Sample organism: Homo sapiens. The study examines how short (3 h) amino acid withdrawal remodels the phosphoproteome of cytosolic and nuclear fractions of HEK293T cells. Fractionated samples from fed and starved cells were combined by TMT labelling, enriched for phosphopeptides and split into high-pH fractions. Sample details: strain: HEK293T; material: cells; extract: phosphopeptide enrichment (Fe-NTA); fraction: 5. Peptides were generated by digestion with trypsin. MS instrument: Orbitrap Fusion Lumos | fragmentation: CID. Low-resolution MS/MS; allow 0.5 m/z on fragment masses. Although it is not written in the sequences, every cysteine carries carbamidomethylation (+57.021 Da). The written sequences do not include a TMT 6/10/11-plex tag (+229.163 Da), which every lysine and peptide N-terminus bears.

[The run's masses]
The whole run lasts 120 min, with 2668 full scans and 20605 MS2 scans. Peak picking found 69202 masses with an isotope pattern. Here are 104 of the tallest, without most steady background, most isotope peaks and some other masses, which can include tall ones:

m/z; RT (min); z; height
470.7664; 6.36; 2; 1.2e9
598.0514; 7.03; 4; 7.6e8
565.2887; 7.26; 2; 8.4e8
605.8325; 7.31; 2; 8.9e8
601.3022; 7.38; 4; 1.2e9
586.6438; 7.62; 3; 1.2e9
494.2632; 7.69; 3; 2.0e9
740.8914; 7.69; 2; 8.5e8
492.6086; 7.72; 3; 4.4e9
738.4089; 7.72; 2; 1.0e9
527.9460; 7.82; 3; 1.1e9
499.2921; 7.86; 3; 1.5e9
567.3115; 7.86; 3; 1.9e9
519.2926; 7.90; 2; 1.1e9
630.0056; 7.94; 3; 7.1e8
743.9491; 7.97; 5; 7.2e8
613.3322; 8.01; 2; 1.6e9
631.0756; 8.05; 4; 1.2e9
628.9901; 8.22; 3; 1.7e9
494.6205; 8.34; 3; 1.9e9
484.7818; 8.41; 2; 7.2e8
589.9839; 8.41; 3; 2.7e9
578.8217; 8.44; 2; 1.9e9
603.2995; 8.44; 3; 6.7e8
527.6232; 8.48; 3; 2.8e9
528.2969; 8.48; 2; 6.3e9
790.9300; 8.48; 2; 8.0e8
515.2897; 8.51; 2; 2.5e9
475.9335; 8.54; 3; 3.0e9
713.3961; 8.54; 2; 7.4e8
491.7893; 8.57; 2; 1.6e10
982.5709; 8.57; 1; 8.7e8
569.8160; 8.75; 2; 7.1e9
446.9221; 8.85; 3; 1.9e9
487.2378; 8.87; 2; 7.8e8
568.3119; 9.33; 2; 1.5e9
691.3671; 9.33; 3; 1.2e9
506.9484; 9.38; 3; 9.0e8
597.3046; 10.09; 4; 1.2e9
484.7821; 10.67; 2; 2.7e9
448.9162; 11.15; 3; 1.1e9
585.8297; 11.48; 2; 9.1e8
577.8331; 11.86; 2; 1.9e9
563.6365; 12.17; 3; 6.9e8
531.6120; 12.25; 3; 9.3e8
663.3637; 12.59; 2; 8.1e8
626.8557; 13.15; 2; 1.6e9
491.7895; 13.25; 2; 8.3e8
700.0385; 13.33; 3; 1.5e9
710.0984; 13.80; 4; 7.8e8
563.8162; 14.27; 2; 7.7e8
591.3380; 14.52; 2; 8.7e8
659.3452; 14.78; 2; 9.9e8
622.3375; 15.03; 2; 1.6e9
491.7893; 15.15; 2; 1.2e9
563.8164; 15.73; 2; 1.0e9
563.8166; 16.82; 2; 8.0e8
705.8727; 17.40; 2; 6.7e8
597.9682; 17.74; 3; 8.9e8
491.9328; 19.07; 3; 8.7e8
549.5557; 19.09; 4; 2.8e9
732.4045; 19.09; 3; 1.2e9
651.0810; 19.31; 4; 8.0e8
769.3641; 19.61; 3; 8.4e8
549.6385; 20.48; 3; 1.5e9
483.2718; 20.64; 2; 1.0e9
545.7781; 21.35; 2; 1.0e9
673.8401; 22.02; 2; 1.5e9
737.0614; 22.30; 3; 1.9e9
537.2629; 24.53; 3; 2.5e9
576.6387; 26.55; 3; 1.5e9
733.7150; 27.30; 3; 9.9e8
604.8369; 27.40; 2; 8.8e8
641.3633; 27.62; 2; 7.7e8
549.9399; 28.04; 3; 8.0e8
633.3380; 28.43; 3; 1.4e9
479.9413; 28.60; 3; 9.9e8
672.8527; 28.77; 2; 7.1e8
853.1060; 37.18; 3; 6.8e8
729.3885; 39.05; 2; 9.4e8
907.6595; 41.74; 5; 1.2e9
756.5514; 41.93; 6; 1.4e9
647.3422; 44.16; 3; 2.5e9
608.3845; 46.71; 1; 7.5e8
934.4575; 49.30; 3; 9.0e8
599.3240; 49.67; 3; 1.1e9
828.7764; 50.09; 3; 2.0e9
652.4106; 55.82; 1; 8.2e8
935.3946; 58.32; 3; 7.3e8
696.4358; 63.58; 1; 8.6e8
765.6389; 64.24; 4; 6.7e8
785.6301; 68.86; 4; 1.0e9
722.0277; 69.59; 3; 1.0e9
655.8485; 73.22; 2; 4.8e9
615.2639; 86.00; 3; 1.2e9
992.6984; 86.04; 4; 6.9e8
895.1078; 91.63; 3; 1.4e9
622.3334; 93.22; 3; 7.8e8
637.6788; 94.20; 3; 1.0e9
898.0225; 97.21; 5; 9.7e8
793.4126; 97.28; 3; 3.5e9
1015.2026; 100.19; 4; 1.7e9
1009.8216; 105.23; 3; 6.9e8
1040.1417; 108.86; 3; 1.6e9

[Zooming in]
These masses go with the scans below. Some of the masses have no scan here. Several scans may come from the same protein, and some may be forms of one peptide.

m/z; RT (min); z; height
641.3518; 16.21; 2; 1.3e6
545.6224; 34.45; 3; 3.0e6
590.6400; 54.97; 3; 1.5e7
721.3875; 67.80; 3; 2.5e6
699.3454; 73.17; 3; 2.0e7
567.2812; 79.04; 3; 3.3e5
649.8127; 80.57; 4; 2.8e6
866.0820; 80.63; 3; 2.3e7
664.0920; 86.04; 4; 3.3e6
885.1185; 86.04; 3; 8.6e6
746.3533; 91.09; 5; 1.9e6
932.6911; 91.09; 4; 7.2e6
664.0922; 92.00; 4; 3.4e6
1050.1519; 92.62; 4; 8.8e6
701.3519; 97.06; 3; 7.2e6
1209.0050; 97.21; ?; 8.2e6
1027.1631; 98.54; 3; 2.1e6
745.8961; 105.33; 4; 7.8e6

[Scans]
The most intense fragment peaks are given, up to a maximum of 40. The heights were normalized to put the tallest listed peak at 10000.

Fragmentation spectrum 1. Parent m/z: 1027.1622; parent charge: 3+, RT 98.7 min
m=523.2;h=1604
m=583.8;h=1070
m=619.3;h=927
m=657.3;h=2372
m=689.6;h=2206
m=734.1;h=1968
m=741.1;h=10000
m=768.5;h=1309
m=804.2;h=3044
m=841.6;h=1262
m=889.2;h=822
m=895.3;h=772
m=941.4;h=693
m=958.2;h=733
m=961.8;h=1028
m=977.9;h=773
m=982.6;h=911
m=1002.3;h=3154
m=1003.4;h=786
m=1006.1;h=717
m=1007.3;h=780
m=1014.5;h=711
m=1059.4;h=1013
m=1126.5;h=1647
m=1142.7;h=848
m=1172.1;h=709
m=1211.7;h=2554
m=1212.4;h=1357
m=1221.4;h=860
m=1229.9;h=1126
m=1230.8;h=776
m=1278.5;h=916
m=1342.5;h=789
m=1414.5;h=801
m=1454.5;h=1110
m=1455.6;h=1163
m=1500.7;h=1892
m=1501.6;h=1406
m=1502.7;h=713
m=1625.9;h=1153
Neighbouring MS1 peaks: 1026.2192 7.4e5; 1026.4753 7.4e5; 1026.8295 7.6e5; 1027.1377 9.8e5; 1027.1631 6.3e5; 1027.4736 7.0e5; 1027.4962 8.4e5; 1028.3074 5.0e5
Best candidate: TTQPS(ph)INESESDPFEVVRDDFK selected as M+1
Chance of being right: 0.55
Runners-up: TTQPSINES(ph)ESDPFEVVRDDFK selected as M+1, 0.15; TT(ph)QPSINESESDPFEVVRDDFK selected as M+1, 0.05; T(ph)TQPSINESESDPFEVVRDDFK selected as M+1, 0.05
From: Nucleolar protein 8 (NOL8, Q76FK4), if the peptide is right
Ions assigned (top candidate):
m=523.2;h=1604 y2
m=583.8;h=1070 ?
m=619.3;h=927 y8++
m=657.3;h=2372 b4
m=689.6;h=2206 ?
m=734.1;h=1968 ?
m=741.1;h=10000 y10++
m=768.5;h=1309 ?
m=804.2;h=3044 ?
m=841.6;h=1262 ?
m=889.2;h=822 ?
m=895.3;h=772 ?
m=941.4;h=693 ?
m=958.2;h=733 ?
m=961.8;h=1028 ?
m=977.9;h=773 ?
m=982.6;h=911 ?
m=1002.3;h=3154 ?
m=1003.4;h=786 ?
m=1006.1;h=717 ?
m=1007.3;h=780 ?
m=1014.5;h=711 y15++
m=1059.4;h=1013 ?
m=1126.5;h=1647 ?
m=1142.7;h=848 ?
m=1172.1;h=709 b19-H3PO4++
m=1211.7;h=2554 y18++
m=1212.4;h=1357 b19-H2O++ or b19-NH3++
m=1221.4;h=860 b19++
m=1229.9;h=1126 b20-H3PO4++
m=1230.8;h=776 ?
m=1278.5;h=916 b20++
m=1342.5;h=789 ?
m=1414.5;h=801 ?
m=1454.5;h=1110 ?
m=1455.6;h=1163 ?
m=1500.7;h=1892 b12-H3PO4
m=1501.6;h=1406 b12-H3PO4 iso1
m=1502.7;h=713 ?
m=1625.9;h=1153 ?

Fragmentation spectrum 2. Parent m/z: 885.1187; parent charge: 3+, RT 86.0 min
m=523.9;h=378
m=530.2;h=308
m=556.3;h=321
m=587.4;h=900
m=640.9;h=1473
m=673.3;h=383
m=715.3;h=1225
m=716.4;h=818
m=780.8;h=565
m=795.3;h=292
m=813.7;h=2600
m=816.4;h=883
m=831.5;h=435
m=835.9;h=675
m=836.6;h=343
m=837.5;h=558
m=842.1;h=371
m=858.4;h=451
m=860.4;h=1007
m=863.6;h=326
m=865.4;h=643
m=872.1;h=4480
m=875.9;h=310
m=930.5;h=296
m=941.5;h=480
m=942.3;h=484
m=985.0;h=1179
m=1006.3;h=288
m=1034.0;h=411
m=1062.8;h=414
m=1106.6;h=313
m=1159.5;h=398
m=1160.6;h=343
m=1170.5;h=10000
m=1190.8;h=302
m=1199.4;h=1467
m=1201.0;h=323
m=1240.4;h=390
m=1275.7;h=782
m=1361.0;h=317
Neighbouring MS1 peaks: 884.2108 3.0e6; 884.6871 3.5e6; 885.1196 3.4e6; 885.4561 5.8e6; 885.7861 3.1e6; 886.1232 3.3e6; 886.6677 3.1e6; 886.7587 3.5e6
Best candidate: NSLESISSIDRELS(ph)PEGPGK
Chance of being right: 0.99
Runners-up: none
From: Protein scribble homolog (SCRIB, Q14160)
Ions assigned:
m=523.9;h=378 ?
m=530.2;h=308 ?
m=556.3;h=321 ?
m=587.4;h=900 y4
m=640.9;h=1473 y10-H3PO4++
m=673.3;h=383 b4
m=715.3;h=1225 ?
m=716.4;h=818 ?
m=780.8;h=565 ?
m=795.3;h=292 ?
m=813.7;h=2600 y6
m=816.4;h=883 ?
m=831.5;h=435 ?
m=835.9;h=675 ?
m=836.6;h=343 ?
m=837.5;h=558 b13++
m=842.1;h=371 y14-H3PO4++
m=858.4;h=451 ?
m=860.4;h=1007 ?
m=863.6;h=326 ?
m=865.4;h=643 ?
m=872.1;h=4480 b14-H3PO4++
m=875.9;h=310 ?
m=930.5;h=296 ?
m=941.5;h=480 ?
m=942.3;h=484 ?
m=985.0;h=1179 b16-H3PO4++
m=1006.3;h=288 ?
m=1034.0;h=411 b16++
m=1062.8;h=414 ?
m=1106.6;h=313 y19-H3PO4++
m=1159.5;h=398 ?
m=1160.6;h=343 ?
m=1170.5;h=10000 ?
m=1190.8;h=302 ?
m=1199.4;h=1467 ?
m=1201.0;h=323 ?
m=1240.4;h=390 ?
m=1275.7;h=782 b10
m=1361.0;h=317 ?

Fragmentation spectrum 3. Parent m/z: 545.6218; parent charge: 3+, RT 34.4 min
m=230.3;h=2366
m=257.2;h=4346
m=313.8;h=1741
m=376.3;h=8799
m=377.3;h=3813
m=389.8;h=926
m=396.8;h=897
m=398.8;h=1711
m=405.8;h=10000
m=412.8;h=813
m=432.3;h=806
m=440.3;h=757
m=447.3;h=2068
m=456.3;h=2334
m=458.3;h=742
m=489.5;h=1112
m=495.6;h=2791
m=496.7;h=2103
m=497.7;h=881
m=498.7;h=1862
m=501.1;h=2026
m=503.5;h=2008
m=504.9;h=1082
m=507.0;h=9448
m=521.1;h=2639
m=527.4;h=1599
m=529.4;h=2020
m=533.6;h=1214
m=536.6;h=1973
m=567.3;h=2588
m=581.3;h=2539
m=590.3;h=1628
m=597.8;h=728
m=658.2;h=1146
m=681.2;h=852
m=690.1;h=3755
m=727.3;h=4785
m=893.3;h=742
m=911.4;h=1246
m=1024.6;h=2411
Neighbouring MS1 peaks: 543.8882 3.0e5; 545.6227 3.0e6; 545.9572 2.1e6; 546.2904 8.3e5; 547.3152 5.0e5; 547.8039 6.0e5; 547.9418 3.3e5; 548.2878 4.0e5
Best candidate: LGEES(ph)PSLHK
Chance of being right: 0.99
Runners-up: none
From: tRNA-dihydrouridine(20) synthase [NAD(P)+]-like (DUS2, Q9NX74)
Ions assigned:
m=230.3;h=2366 ?
m=257.2;h=4346 y2++
m=313.8;h=1741 y3++
m=376.3;h=8799 y1
m=377.3;h=3813 ?
m=389.8;h=926 ?
m=396.8;h=897 y5-H2O++
m=398.8;h=1711 ?
m=405.8;h=10000 y5++
m=412.8;h=813 b6-H3PO4++ or y8+++
m=432.3;h=806 ?
m=440.3;h=757 y6-H3PO4++
m=447.3;h=2068 ?
m=456.3;h=2334 b7-H3PO4++
m=458.3;h=742 ?
m=489.5;h=1112 y6++
m=495.6;h=2791 ?
m=496.7;h=2103 ?
m=497.7;h=881 ?
m=498.7;h=1862 ?
m=501.1;h=2026 ?
m=503.5;h=2008 ?
m=504.9;h=1082 ?
m=507.0;h=9448 ?
m=521.1;h=2639 ?
m=527.4;h=1599 ?
m=529.4;h=2020 b3
m=533.6;h=1214 ?
m=536.6;h=1973 ?
m=567.3;h=2588 ?
m=581.3;h=2539 b9-H3PO4++
m=590.3;h=1628 ?
m=597.8;h=728 y9-H3PO4++
m=658.2;h=1146 b4
m=681.2;h=852 ?
m=690.1;h=3755 ?
m=727.3;h=4785 b5-H3PO4
m=893.3;h=742 ?
m=911.4;h=1246 b7-H3PO4
m=1024.6;h=2411 b8-H3PO4

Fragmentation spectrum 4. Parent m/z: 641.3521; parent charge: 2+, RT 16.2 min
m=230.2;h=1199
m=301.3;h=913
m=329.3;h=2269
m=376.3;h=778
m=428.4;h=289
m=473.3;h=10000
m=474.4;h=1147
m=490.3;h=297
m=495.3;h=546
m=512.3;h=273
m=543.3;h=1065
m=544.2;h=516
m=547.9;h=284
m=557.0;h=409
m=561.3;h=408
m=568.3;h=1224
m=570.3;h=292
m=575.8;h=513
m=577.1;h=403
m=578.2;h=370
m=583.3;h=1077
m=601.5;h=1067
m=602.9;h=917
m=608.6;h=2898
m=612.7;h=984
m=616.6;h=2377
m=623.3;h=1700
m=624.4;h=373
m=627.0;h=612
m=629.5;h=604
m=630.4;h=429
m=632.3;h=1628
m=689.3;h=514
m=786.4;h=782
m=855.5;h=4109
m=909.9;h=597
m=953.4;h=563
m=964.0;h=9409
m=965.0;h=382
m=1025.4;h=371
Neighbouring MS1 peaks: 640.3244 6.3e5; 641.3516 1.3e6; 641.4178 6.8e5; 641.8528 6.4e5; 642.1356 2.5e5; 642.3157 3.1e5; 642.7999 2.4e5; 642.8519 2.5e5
Best candidate: VPS(ph)GAAGGK
Chance of being right: 0.99
Runners-up: none
From: Protein scribble homolog (SCRIB, Q14160)
Ions assigned:
m=230.2;h=1199 ?
m=301.3;h=913 a1
m=329.3;h=2269 b1
m=376.3;h=778 y1
m=428.4;h=289 y8-H3PO4++
m=473.3;h=10000 y3-NH3
m=474.4;h=1147 y3-NH3 iso1
m=490.3;h=297 y3
m=495.3;h=546 b3-H3PO4
m=512.3;h=273 ?
m=543.3;h=1065 y4-H2O
m=544.2;h=516 ?
m=547.9;h=284 ?
m=557.0;h=409 ?
m=561.3;h=408 y4
m=568.3;h=1224 ?
m=570.3;h=292 ?
m=575.8;h=513 ?
m=577.1;h=403 ?
m=578.2;h=370 ?
m=583.3;h=1077 ?
m=601.5;h=1067 ?
m=602.9;h=917 ?
m=608.6;h=2898 ?
m=612.7;h=984 ?
m=616.6;h=2377 ?
m=623.3;h=1700 b5-H3PO4
m=624.4;h=373 b5-H3PO4 iso1
m=627.0;h=612 ?
m=629.5;h=604 ?
m=630.4;h=429 ?
m=632.3;h=1628 ?
m=689.3;h=514 y6
m=786.4;h=782 ?
m=855.5;h=4109 y8-H3PO4
m=909.9;h=597 ?
m=953.4;h=563 y8
m=964.0;h=9409 ?
m=965.0;h=382 ?
m=1025.4;h=371 ?

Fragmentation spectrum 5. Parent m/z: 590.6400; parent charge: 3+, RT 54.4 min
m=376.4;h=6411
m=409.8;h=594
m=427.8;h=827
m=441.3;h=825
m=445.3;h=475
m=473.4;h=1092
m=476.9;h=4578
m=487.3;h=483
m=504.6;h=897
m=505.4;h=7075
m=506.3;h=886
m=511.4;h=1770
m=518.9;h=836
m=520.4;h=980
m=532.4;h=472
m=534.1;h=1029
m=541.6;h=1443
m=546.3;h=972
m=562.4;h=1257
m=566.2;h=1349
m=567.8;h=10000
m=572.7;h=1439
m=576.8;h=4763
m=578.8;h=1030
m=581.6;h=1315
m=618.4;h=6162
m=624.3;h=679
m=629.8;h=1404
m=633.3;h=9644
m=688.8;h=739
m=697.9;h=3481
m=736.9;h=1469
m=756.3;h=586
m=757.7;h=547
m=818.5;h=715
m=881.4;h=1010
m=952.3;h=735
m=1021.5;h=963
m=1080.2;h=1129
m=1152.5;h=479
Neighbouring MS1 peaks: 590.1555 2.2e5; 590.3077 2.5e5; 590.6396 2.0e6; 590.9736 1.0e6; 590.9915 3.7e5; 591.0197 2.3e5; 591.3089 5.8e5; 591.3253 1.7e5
Best candidate: NSS(ph)PGEASLLEK
Chance of being right: 0.60
Runners-up: NS(ph)SPGEASLLEK, 0.25
From: Nucleolar protein 8 (NOL8, Q76FK4)
Ions assigned (top candidate):
m=376.4;h=6411 y1
m=409.8;h=594 y5++
m=427.8;h=827 b7-H3PO4++
m=441.3;h=825 b6++
m=445.3;h=475 y6++
m=473.4;h=1092 ?
m=476.9;h=4578 b7++
m=487.3;h=483 y2-H2O
m=504.6;h=897 ?
m=505.4;h=7075 y2
m=506.3;h=886 y2 iso1
m=511.4;h=1770 b8-H2O++
m=518.9;h=836 ?
m=520.4;h=980 b8++
m=532.4;h=472 ?
m=534.1;h=1029 ?
m=541.6;h=1443 ?
m=546.3;h=972 ?
m=562.4;h=1257 ?
m=566.2;h=1349 ?
m=567.8;h=10000 b9-H2O++
m=572.7;h=1439 ?
m=576.8;h=4763 b9++
m=578.8;h=1030 ?
m=581.6;h=1315 ?
m=618.4;h=6162 y3
m=624.3;h=679 b10-H2O++
m=629.8;h=1404 ?
m=633.3;h=9644 b10++
m=688.8;h=739 b11-H2O++
m=697.9;h=3481 b11++
m=736.9;h=1469 ?
m=756.3;h=586 ?
m=757.7;h=547 ?
m=818.5;h=715 y5
m=881.4;h=1010 b6
m=952.3;h=735 b7
m=1021.5;h=963 b8-H2O
m=1080.2;h=1129 ?
m=1152.5;h=479 b9

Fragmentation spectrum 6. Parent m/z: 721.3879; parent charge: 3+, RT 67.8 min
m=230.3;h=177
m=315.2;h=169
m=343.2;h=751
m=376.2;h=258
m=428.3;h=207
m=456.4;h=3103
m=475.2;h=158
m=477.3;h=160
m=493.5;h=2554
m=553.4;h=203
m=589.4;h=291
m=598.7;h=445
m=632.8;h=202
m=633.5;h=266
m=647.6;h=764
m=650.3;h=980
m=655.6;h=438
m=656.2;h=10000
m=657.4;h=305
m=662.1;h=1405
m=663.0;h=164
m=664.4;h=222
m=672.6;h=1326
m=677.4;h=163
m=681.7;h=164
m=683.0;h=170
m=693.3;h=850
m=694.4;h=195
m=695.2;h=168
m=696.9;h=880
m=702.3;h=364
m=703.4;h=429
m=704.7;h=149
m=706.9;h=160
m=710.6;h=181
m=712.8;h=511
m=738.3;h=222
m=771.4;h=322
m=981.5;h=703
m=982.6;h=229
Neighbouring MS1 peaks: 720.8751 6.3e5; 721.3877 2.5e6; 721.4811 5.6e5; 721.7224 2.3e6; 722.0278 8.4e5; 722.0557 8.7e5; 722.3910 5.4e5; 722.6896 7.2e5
Best candidate: AEEKS(ph)PIS(ph)INVK
Chance of being right: 0.99
Runners-up: none
From: Cyclin-L1 (CCNL1, Q9UK58)
Ions assigned:
m=230.3;h=177 ?
m=315.2;h=169 ?
m=343.2;h=751 ?
m=376.2;h=258 y1
m=428.3;h=207 ?
m=456.4;h=3103 ?
m=475.2;h=158 ?
m=477.3;h=160 ?
m=493.5;h=2554 b5-H3PO4++
m=553.4;h=203 ?
m=589.4;h=291 y3
m=598.7;h=445 b7-H3PO4++
m=632.8;h=202 ?
m=633.5;h=266 ?
m=647.6;h=764 b7++
m=650.3;h=980 ?
m=655.6;h=438 ?
m=656.2;h=10000 ?
m=657.4;h=305 ?
m=662.1;h=1405 ?
m=663.0;h=164 ?
m=664.4;h=222 ?
m=672.6;h=1326 ?
m=677.4;h=163 ?
m=681.7;h=164 ?
m=683.0;h=170 ?
m=693.3;h=850 ?
m=694.4;h=195 ?
m=695.2;h=168 ?
m=696.9;h=880 ?
m=702.3;h=364 y4
m=703.4;h=429 ?
m=704.7;h=149 ?
m=706.9;h=160 ?
m=710.6;h=181 ?
m=712.8;h=511 ?
m=738.3;h=222 b9-H3PO4++
m=771.4;h=322 y5-H3PO4
m=981.5;h=703 y7-H3PO4
m=982.6;h=229 ?

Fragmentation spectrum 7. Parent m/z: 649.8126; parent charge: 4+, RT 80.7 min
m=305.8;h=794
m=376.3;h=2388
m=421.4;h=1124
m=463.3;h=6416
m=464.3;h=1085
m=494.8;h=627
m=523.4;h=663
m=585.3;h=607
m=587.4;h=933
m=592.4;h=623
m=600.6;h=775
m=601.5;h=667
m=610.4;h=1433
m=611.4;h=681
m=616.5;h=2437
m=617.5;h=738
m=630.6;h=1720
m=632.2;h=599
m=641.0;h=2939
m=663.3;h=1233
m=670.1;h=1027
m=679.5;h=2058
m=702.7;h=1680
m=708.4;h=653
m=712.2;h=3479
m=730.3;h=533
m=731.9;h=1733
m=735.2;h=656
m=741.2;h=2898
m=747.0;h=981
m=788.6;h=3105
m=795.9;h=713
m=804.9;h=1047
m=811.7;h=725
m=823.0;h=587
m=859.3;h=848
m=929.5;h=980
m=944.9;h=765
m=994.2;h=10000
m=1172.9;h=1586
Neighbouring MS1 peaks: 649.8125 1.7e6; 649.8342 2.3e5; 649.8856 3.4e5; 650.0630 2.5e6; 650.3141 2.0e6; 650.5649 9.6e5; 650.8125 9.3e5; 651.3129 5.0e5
Best candidate: LNGDTEEGFNRLS(ph)DEFSK
Chance of being right: 0.99
Runners-up: none
From: ATP-dependent RNA helicase DDX50 (DDX50, Q9BQ39)
Ions assigned:
m=305.8;h=794 y3++
m=376.3;h=2388 y1
m=421.4;h=1124 ?
m=463.3;h=6416 y2
m=464.3;h=1085 y2 iso1
m=494.8;h=627 ?
m=523.4;h=663 ?
m=585.3;h=607 ?
m=587.4;h=933 ?
m=592.4;h=623 y3-H2O
m=600.6;h=775 ?
m=601.5;h=667 ?
m=610.4;h=1433 y3
m=611.4;h=681 ?
m=616.5;h=2437 ?
m=617.5;h=738 ?
m=630.6;h=1720 ?
m=632.2;h=599 ?
m=641.0;h=2939 ?
m=663.3;h=1233 ?
m=670.1;h=1027 ?
m=679.5;h=2058 ?
m=702.7;h=1680 y9++
m=708.4;h=653 ?
m=712.2;h=3479 ?
m=730.3;h=533 b5
m=731.9;h=1733 b11++
m=735.2;h=656 ?
m=741.2;h=2898 ?
m=747.0;h=981 ?
m=788.6;h=3105 b12++
m=795.9;h=713 y11-H2O++
m=804.9;h=1047 y11++
m=811.7;h=725 ?
m=823.0;h=587 b13-H3PO4++
m=859.3;h=848 b6
m=929.5;h=980 b14++
m=944.9;h=765 b15-H3PO4++
m=994.2;h=10000 b15++
m=1172.9;h=1586 ?

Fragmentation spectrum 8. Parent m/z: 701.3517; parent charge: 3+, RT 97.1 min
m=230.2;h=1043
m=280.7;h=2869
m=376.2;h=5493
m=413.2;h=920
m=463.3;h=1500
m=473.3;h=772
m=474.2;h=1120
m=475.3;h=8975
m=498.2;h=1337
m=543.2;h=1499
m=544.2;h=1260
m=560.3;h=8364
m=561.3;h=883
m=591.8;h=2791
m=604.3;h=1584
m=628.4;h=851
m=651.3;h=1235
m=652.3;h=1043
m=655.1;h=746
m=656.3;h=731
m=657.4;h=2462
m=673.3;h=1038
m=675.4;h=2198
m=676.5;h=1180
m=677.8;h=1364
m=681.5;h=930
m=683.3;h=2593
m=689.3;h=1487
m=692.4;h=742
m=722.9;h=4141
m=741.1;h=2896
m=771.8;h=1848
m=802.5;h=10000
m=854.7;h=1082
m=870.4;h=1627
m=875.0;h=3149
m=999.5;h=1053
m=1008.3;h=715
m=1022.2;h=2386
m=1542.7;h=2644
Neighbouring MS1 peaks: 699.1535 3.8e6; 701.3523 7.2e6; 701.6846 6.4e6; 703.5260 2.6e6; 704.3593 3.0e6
Best candidate: LDGLLEENS(ph)FDPSK
Chance of being right: 0.98
Runners-up: none
From: Centromere protein R (ITGB3BP, Q13352)
Ions assigned:
m=230.2;h=1043 ?
m=280.7;h=2869 y3++
m=376.2;h=5493 y1
m=413.2;h=920 ?
m=463.3;h=1500 y2
m=473.3;h=772 ?
m=474.2;h=1120 ?
m=475.3;h=8975 ?
m=498.2;h=1337 b3-NH3
m=543.2;h=1499 y7-H2O++ or y3-NH3
m=544.2;h=1260 ?
m=560.3;h=8364 y3
m=561.3;h=883 y3 iso1
m=591.8;h=2791 b9-H3PO4++
m=604.3;h=1584 ?
m=628.4;h=851 b4
m=651.3;h=1235 ?
m=652.3;h=1043 ?
m=655.1;h=746 ?
m=656.3;h=731 ?
m=657.4;h=2462 y4-H2O
m=673.3;h=1038 ?
m=675.4;h=2198 y4
m=676.5;h=1180 y4 iso1
m=677.8;h=1364 ?
m=681.5;h=930 y9++
m=683.3;h=2593 ?
m=689.3;h=1487 y10-H3PO4++
m=692.4;h=742 ?
m=722.9;h=4141 b11-H3PO4++
m=741.1;h=2896 ?
m=771.8;h=1848 b11++ or b12-H3PO4++
m=802.5;h=10000 ?
m=854.7;h=1082 ?
m=870.4;h=1627 b6
m=875.0;h=3149 ?
m=999.5;h=1053 b7
m=1008.3;h=715 ?
m=1022.2;h=2386 ?
m=1542.7;h=2644 b11

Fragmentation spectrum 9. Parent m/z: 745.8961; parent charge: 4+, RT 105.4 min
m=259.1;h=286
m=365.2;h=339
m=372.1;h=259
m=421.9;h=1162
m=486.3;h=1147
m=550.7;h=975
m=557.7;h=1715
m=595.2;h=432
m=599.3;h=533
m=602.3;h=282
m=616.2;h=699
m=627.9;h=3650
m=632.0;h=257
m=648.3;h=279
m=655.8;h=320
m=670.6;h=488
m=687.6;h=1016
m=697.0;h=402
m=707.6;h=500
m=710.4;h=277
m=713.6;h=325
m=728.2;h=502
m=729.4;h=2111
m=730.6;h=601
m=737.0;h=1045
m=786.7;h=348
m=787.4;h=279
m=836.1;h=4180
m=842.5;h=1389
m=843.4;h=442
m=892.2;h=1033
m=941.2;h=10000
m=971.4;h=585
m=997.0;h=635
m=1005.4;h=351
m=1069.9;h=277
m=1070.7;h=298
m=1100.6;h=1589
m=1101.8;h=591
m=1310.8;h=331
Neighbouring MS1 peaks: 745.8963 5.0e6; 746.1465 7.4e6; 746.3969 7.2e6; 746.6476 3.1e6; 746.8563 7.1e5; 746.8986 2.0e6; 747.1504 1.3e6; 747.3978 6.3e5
Best candidate: GTEVLLEEPLPLETARES(ph)PSFK
Chance of being right: 0.75
Runners-up: GTEVLLEEPLPLET(ph)ARESPSFK, 0.05; GTEVLLEEPLPLETARESPS(ph)FK, 0.05
From: Zinc finger protein 263 (ZNF263, O14978)
Ions assigned (top candidate):
m=259.1;h=286 ?
m=365.2;h=339 ?
m=372.1;h=259 ?
m=421.9;h=1162 b6++
m=486.3;h=1147 b7++
m=550.7;h=975 b8++
m=557.7;h=1715 y12+++
m=595.2;h=432 ?
m=599.3;h=533 ?
m=602.3;h=282 ?
m=616.2;h=699 b4
m=627.9;h=3650 y14+++
m=632.0;h=257 ?
m=648.3;h=279 ?
m=655.8;h=320 ?
m=670.6;h=488 ?
m=687.6;h=1016 ?
m=697.0;h=402 ?
m=707.6;h=500 ?
m=710.4;h=277 ?
m=713.6;h=325 ?
m=728.2;h=502 ?
m=729.4;h=2111 b5
m=730.6;h=601 b5 iso1
m=737.0;h=1045 ?
m=786.7;h=348 ?
m=787.4;h=279 ?
m=836.1;h=4180 y12++
m=842.5;h=1389 b6
m=843.4;h=442 ?
m=892.2;h=1033 y14-H3PO4++ or y13++
m=941.2;h=10000 y14++
m=971.4;h=585 b7
m=997.0;h=635 ?
m=1005.4;h=351 y15++
m=1069.9;h=277 y16++
m=1070.7;h=298 ?
m=1100.6;h=1589 b8
m=1101.8;h=591 ?
m=1310.8;h=331 b10

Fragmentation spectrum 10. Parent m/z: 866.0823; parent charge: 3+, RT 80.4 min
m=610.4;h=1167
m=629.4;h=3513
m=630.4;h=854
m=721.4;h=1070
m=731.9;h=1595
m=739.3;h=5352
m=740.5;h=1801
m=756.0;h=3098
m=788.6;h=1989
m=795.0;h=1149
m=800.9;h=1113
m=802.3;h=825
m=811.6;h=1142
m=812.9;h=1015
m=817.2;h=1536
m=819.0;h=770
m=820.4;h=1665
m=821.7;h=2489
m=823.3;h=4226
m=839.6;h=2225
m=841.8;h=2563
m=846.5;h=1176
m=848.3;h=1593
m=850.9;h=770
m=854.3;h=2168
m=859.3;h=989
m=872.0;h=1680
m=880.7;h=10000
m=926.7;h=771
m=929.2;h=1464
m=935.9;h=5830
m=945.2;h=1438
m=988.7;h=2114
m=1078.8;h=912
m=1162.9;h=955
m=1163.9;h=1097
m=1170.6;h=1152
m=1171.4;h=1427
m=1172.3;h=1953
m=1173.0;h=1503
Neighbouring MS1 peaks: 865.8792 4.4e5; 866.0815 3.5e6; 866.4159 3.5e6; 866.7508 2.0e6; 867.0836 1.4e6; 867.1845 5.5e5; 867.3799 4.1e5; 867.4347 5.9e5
Same neutral mass as scan 7, in a different charge state and at about the same time. Shared peaks include scan 7's b6, b11++, b12++ and y3.
Best candidate: LNGDTEEGFNRLS(ph)DEFSK
Chance of being right: 0.99
Runners-up: none
From: ATP-dependent RNA helicase DDX50 (DDX50, Q9BQ39)
Ions assigned:
m=610.4;h=1167 y3
m=629.4;h=3513 b4
m=630.4;h=854 b4 iso1
m=721.4;h=1070 y4-H2O
m=731.9;h=1595 b11++
m=739.3;h=5352 y4
m=740.5;h=1801 ?
m=756.0;h=3098 y11-H3PO4++
m=788.6;h=1989 b12++
m=795.0;h=1149 ?
m=800.9;h=1113 ?
m=802.3;h=825 ?
m=811.6;h=1142 ?
m=812.9;h=1015 ?
m=817.2;h=1536 ?
m=819.0;h=770 ?
m=820.4;h=1665 ?
m=821.7;h=2489 ?
m=823.3;h=4226 b13-H3PO4++
m=839.6;h=2225 ?
m=841.8;h=2563 ?
m=846.5;h=1176 ?
m=848.3;h=1593 ?
m=850.9;h=770 ?
m=854.3;h=2168 y5
m=859.3;h=989 b6
m=872.0;h=1680 b13++
m=880.7;h=10000 b14-H3PO4++
m=926.7;h=771 ?
m=929.2;h=1464 ?
m=935.9;h=5830 y14-H3PO4++
m=945.2;h=1438 b15-H3PO4++
m=988.7;h=2114 b7
m=1078.8;h=912 ?
m=1162.9;h=955 ?
m=1163.9;h=1097 ?
m=1170.6;h=1152 ?
m=1171.4;h=1427 ?
m=1172.3;h=1953 ?
m=1173.0;h=1503 ?

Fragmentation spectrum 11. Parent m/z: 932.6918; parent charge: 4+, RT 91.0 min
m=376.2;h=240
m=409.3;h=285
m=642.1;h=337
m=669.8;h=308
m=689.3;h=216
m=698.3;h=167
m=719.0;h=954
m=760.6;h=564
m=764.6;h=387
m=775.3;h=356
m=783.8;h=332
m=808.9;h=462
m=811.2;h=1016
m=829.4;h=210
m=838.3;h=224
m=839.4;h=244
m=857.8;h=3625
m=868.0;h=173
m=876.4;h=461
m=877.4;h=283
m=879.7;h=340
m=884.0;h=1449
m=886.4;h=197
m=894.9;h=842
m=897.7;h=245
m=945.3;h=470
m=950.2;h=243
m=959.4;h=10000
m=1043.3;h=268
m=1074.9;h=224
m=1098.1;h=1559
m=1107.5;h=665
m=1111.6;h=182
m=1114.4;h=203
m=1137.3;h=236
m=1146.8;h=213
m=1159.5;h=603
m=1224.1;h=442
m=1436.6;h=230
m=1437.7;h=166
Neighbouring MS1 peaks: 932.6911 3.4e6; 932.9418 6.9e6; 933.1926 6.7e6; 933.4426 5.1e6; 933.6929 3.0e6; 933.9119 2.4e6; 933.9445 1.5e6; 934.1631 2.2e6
Best candidate: AFAAVPTSHPPEDAPAQPPT(ph)PGPAAS(ph)PEQLSFR
Chance of being right: 0.85
Runners-up: none
From: Protein scribble homolog (SCRIB, Q14160)
Ions assigned:
m=376.2;h=240 ?
m=409.3;h=285 y3
m=642.1;h=337 ?
m=669.8;h=308 y13-H3PO4++
m=689.3;h=216 b5
m=698.3;h=167 ?
m=719.0;h=954 y13++
m=760.6;h=564 y14-H3PO4++
m=764.6;h=387 ?
m=775.3;h=356 b13++
m=783.8;h=332 ?
m=808.9;h=462 y15-H3PO4++
m=811.2;h=1016 b14++
m=829.4;h=210 ?
m=838.3;h=224 ?
m=839.4;h=244 ?
m=857.8;h=3625 y15++ or y16-H3PO4++
m=868.0;h=173 ?
m=876.4;h=461 y7
m=877.4;h=283 y7 iso1
m=879.7;h=340 ?
m=884.0;h=1449 ?
m=886.4;h=197 ?
m=894.9;h=842 b16++
m=897.7;h=245 ?
m=945.3;h=470 y8-H3PO4
m=950.2;h=243 ?
m=959.4;h=10000 b17++
m=1043.3;h=268 y8
m=1074.9;h=224 ?
m=1098.1;h=1559 b20-H3PO4++
m=1107.5;h=665 ?
m=1111.6;h=182 b9
m=1114.4;h=203 y9
m=1137.3;h=236 ?
m=1146.8;h=213 ?
m=1159.5;h=603 ?
m=1224.1;h=442 ?
m=1436.6;h=230 y13
m=1437.7;h=166 y13 iso1

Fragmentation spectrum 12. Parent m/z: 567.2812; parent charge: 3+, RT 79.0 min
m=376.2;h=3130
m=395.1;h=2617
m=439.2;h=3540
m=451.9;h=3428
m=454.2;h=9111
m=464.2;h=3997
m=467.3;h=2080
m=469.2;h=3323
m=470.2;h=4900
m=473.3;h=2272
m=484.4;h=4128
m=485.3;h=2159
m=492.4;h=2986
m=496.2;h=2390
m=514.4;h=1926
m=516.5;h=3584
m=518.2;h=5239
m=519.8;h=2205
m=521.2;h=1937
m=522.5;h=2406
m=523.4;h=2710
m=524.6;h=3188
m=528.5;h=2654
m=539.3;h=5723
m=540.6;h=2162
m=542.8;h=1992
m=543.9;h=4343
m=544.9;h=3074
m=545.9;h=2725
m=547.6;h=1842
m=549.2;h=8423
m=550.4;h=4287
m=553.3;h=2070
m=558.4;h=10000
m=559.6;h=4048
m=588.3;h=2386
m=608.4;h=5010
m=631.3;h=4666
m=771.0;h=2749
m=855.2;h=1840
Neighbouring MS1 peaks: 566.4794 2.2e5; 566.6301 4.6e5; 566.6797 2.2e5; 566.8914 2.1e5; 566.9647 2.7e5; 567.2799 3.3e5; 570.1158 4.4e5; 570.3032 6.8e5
Best candidate: SGLSSALGEMVS(ph)PR
Chance of being right: 0.90
Runners-up: none
From: Centrosome and spindle pole-associated protein 1 (CSPP1, Q1MSJ5)
Ions assigned:
m=376.2;h=3130 ?
m=395.1;h=2617 ?
m=439.2;h=3540 y3
m=451.9;h=3428 b8++
m=454.2;h=9111 ?
m=464.2;h=3997 ?
m=467.3;h=2080 ?
m=469.2;h=3323 ?
m=470.2;h=4900 ?
m=473.3;h=2272 ?
m=484.4;h=4128 ?
m=485.3;h=2159 ?
m=492.4;h=2986 ?
m=496.2;h=2390 ?
m=514.4;h=1926 ?
m=516.5;h=3584 b9++
m=518.2;h=5239 ?
m=519.8;h=2205 ?
m=521.2;h=1937 y4-NH3
m=522.5;h=2406 ?
m=523.4;h=2710 ?
m=524.6;h=3188 ?
m=528.5;h=2654 ?
m=539.3;h=5723 ?
m=540.6;h=2162 ?
m=542.8;h=1992 ?
m=543.9;h=4343 ?
m=544.9;h=3074 ?
m=545.9;h=2725 ?
m=547.6;h=1842 ?
m=549.2;h=8423 ?
m=550.4;h=4287 ?
m=553.3;h=2070 ?
m=558.4;h=10000 ?
m=559.6;h=4048 ?
m=588.3;h=2386 ?
m=608.4;h=5010 ?
m=631.3;h=4666 b11++
m=771.0;h=2749 ?
m=855.2;h=1840 y7

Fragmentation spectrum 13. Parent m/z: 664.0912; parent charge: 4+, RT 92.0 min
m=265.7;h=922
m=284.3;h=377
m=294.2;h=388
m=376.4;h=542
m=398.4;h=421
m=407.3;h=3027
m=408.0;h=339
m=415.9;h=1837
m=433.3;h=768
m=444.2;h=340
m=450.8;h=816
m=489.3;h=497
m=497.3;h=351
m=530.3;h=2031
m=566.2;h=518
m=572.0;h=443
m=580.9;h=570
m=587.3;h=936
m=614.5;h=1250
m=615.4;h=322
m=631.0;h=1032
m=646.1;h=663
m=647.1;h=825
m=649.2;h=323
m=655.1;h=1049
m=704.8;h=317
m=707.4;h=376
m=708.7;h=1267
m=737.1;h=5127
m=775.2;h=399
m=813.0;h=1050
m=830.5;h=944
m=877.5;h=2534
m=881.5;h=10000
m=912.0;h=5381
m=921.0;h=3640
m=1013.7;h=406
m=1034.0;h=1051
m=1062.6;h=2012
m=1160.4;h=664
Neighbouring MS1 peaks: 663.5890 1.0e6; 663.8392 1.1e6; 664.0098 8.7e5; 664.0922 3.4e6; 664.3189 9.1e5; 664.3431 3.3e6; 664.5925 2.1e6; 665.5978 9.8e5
Best candidate: NS(ph)LESISSIDRELSPEGPGK
Chance of being right: 0.30
Runners-up: NSLESIS(ph)SIDRELSPEGPGK, 0.25; NSLES(ph)ISSIDRELSPEGPGK, 0.20; NSLESISS(ph)IDRELSPEGPGK, 0.20
From: Protein scribble homolog (SCRIB, Q14160)
Ions assigned (top candidate):
m=265.7;h=922 y3++
m=284.3;h=377 ?
m=294.2;h=388 y4++
m=376.4;h=542 y1
m=398.4;h=421 ?
m=407.3;h=3027 y6++
m=408.0;h=339 ?
m=415.9;h=1837 ?
m=433.3;h=768 y2
m=444.2;h=340 ?
m=450.8;h=816 y7++
m=489.3;h=497 ?
m=497.3;h=351 ?
m=530.3;h=2031 y3
m=566.2;h=518 ?
m=572.0;h=443 ?
m=580.9;h=570 ?
m=587.3;h=936 y4
m=614.5;h=1250 ?
m=615.4;h=322 ?
m=631.0;h=1032 ?
m=646.1;h=663 ?
m=647.1;h=825 ?
m=649.2;h=323 ?
m=655.1;h=1049 ?
m=704.8;h=317 ?
m=707.4;h=376 ?
m=708.7;h=1267 ?
m=737.1;h=5127 ?
m=775.2;h=399 ?
m=813.0;h=1050 ?
m=830.5;h=944 ?
m=877.5;h=2534 b13++
m=881.5;h=10000 ?
m=912.0;h=5381 b14-H2O++
m=921.0;h=3640 b14++
m=1013.7;h=406 ?
m=1034.0;h=1051 b16++
m=1062.6;h=2012 ?
m=1160.4;h=664 ?

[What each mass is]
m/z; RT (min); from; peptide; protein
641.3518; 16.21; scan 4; VPS(ph)GAAGGK; SCRIB
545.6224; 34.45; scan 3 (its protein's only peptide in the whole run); LGEES(ph)PSLHK; DUS2 (rests on one peptide)
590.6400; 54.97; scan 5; NSS(ph)PGEASLLEK (site uncertain); NOL8
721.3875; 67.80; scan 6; AEEKS(ph)PIS(ph)INVK; CCNL1
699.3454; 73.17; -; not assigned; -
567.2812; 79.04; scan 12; SGLSSALGEMVS(ph)PR; CSPP1
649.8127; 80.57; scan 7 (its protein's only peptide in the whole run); LNGDTEEGFNRLS(ph)DEFSK; DDX50 (rests on one peptide)
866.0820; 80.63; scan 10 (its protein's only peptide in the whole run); LNGDTEEGFNRLS(ph)DEFSK; DDX50 (rests on one peptide)
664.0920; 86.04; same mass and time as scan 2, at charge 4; NSLESISSIDRELS(ph)PEGPGK; SCRIB
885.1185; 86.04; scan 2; NSLESISSIDRELS(ph)PEGPGK; SCRIB
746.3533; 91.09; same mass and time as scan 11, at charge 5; AFAAVPTSHPPEDAPAQPPT(ph)PGPAAS(ph)PEQLSFR; SCRIB
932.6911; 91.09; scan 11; AFAAVPTSHPPEDAPAQPPT(ph)PGPAAS(ph)PEQLSFR; SCRIB
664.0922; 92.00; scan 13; NS(ph)LESISSIDRELSPEGPGK (site uncertain); SCRIB
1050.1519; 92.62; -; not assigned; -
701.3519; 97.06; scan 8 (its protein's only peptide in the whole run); LDGLLEENS(ph)FDPSK; ITGB3BP (rests on one peptide)
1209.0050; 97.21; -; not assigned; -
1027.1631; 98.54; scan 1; TTQPS(ph)INESESDPFEVVRDDFK selected as M+1 (uncertain); NOL8, if the peptide is right
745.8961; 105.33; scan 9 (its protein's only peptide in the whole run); GTEVLLEEPLPLETARES(ph)PSFK (site uncertain); ZNF263 (rests on one peptide)

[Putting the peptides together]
- Scans 2, 4, 11 and 13: 3 peptides of Protein scribble homolog (SCRIB, Q14160). These scans cover residues 1219-1238, 1283-1291 and 1323-1355 of its 1655 residues.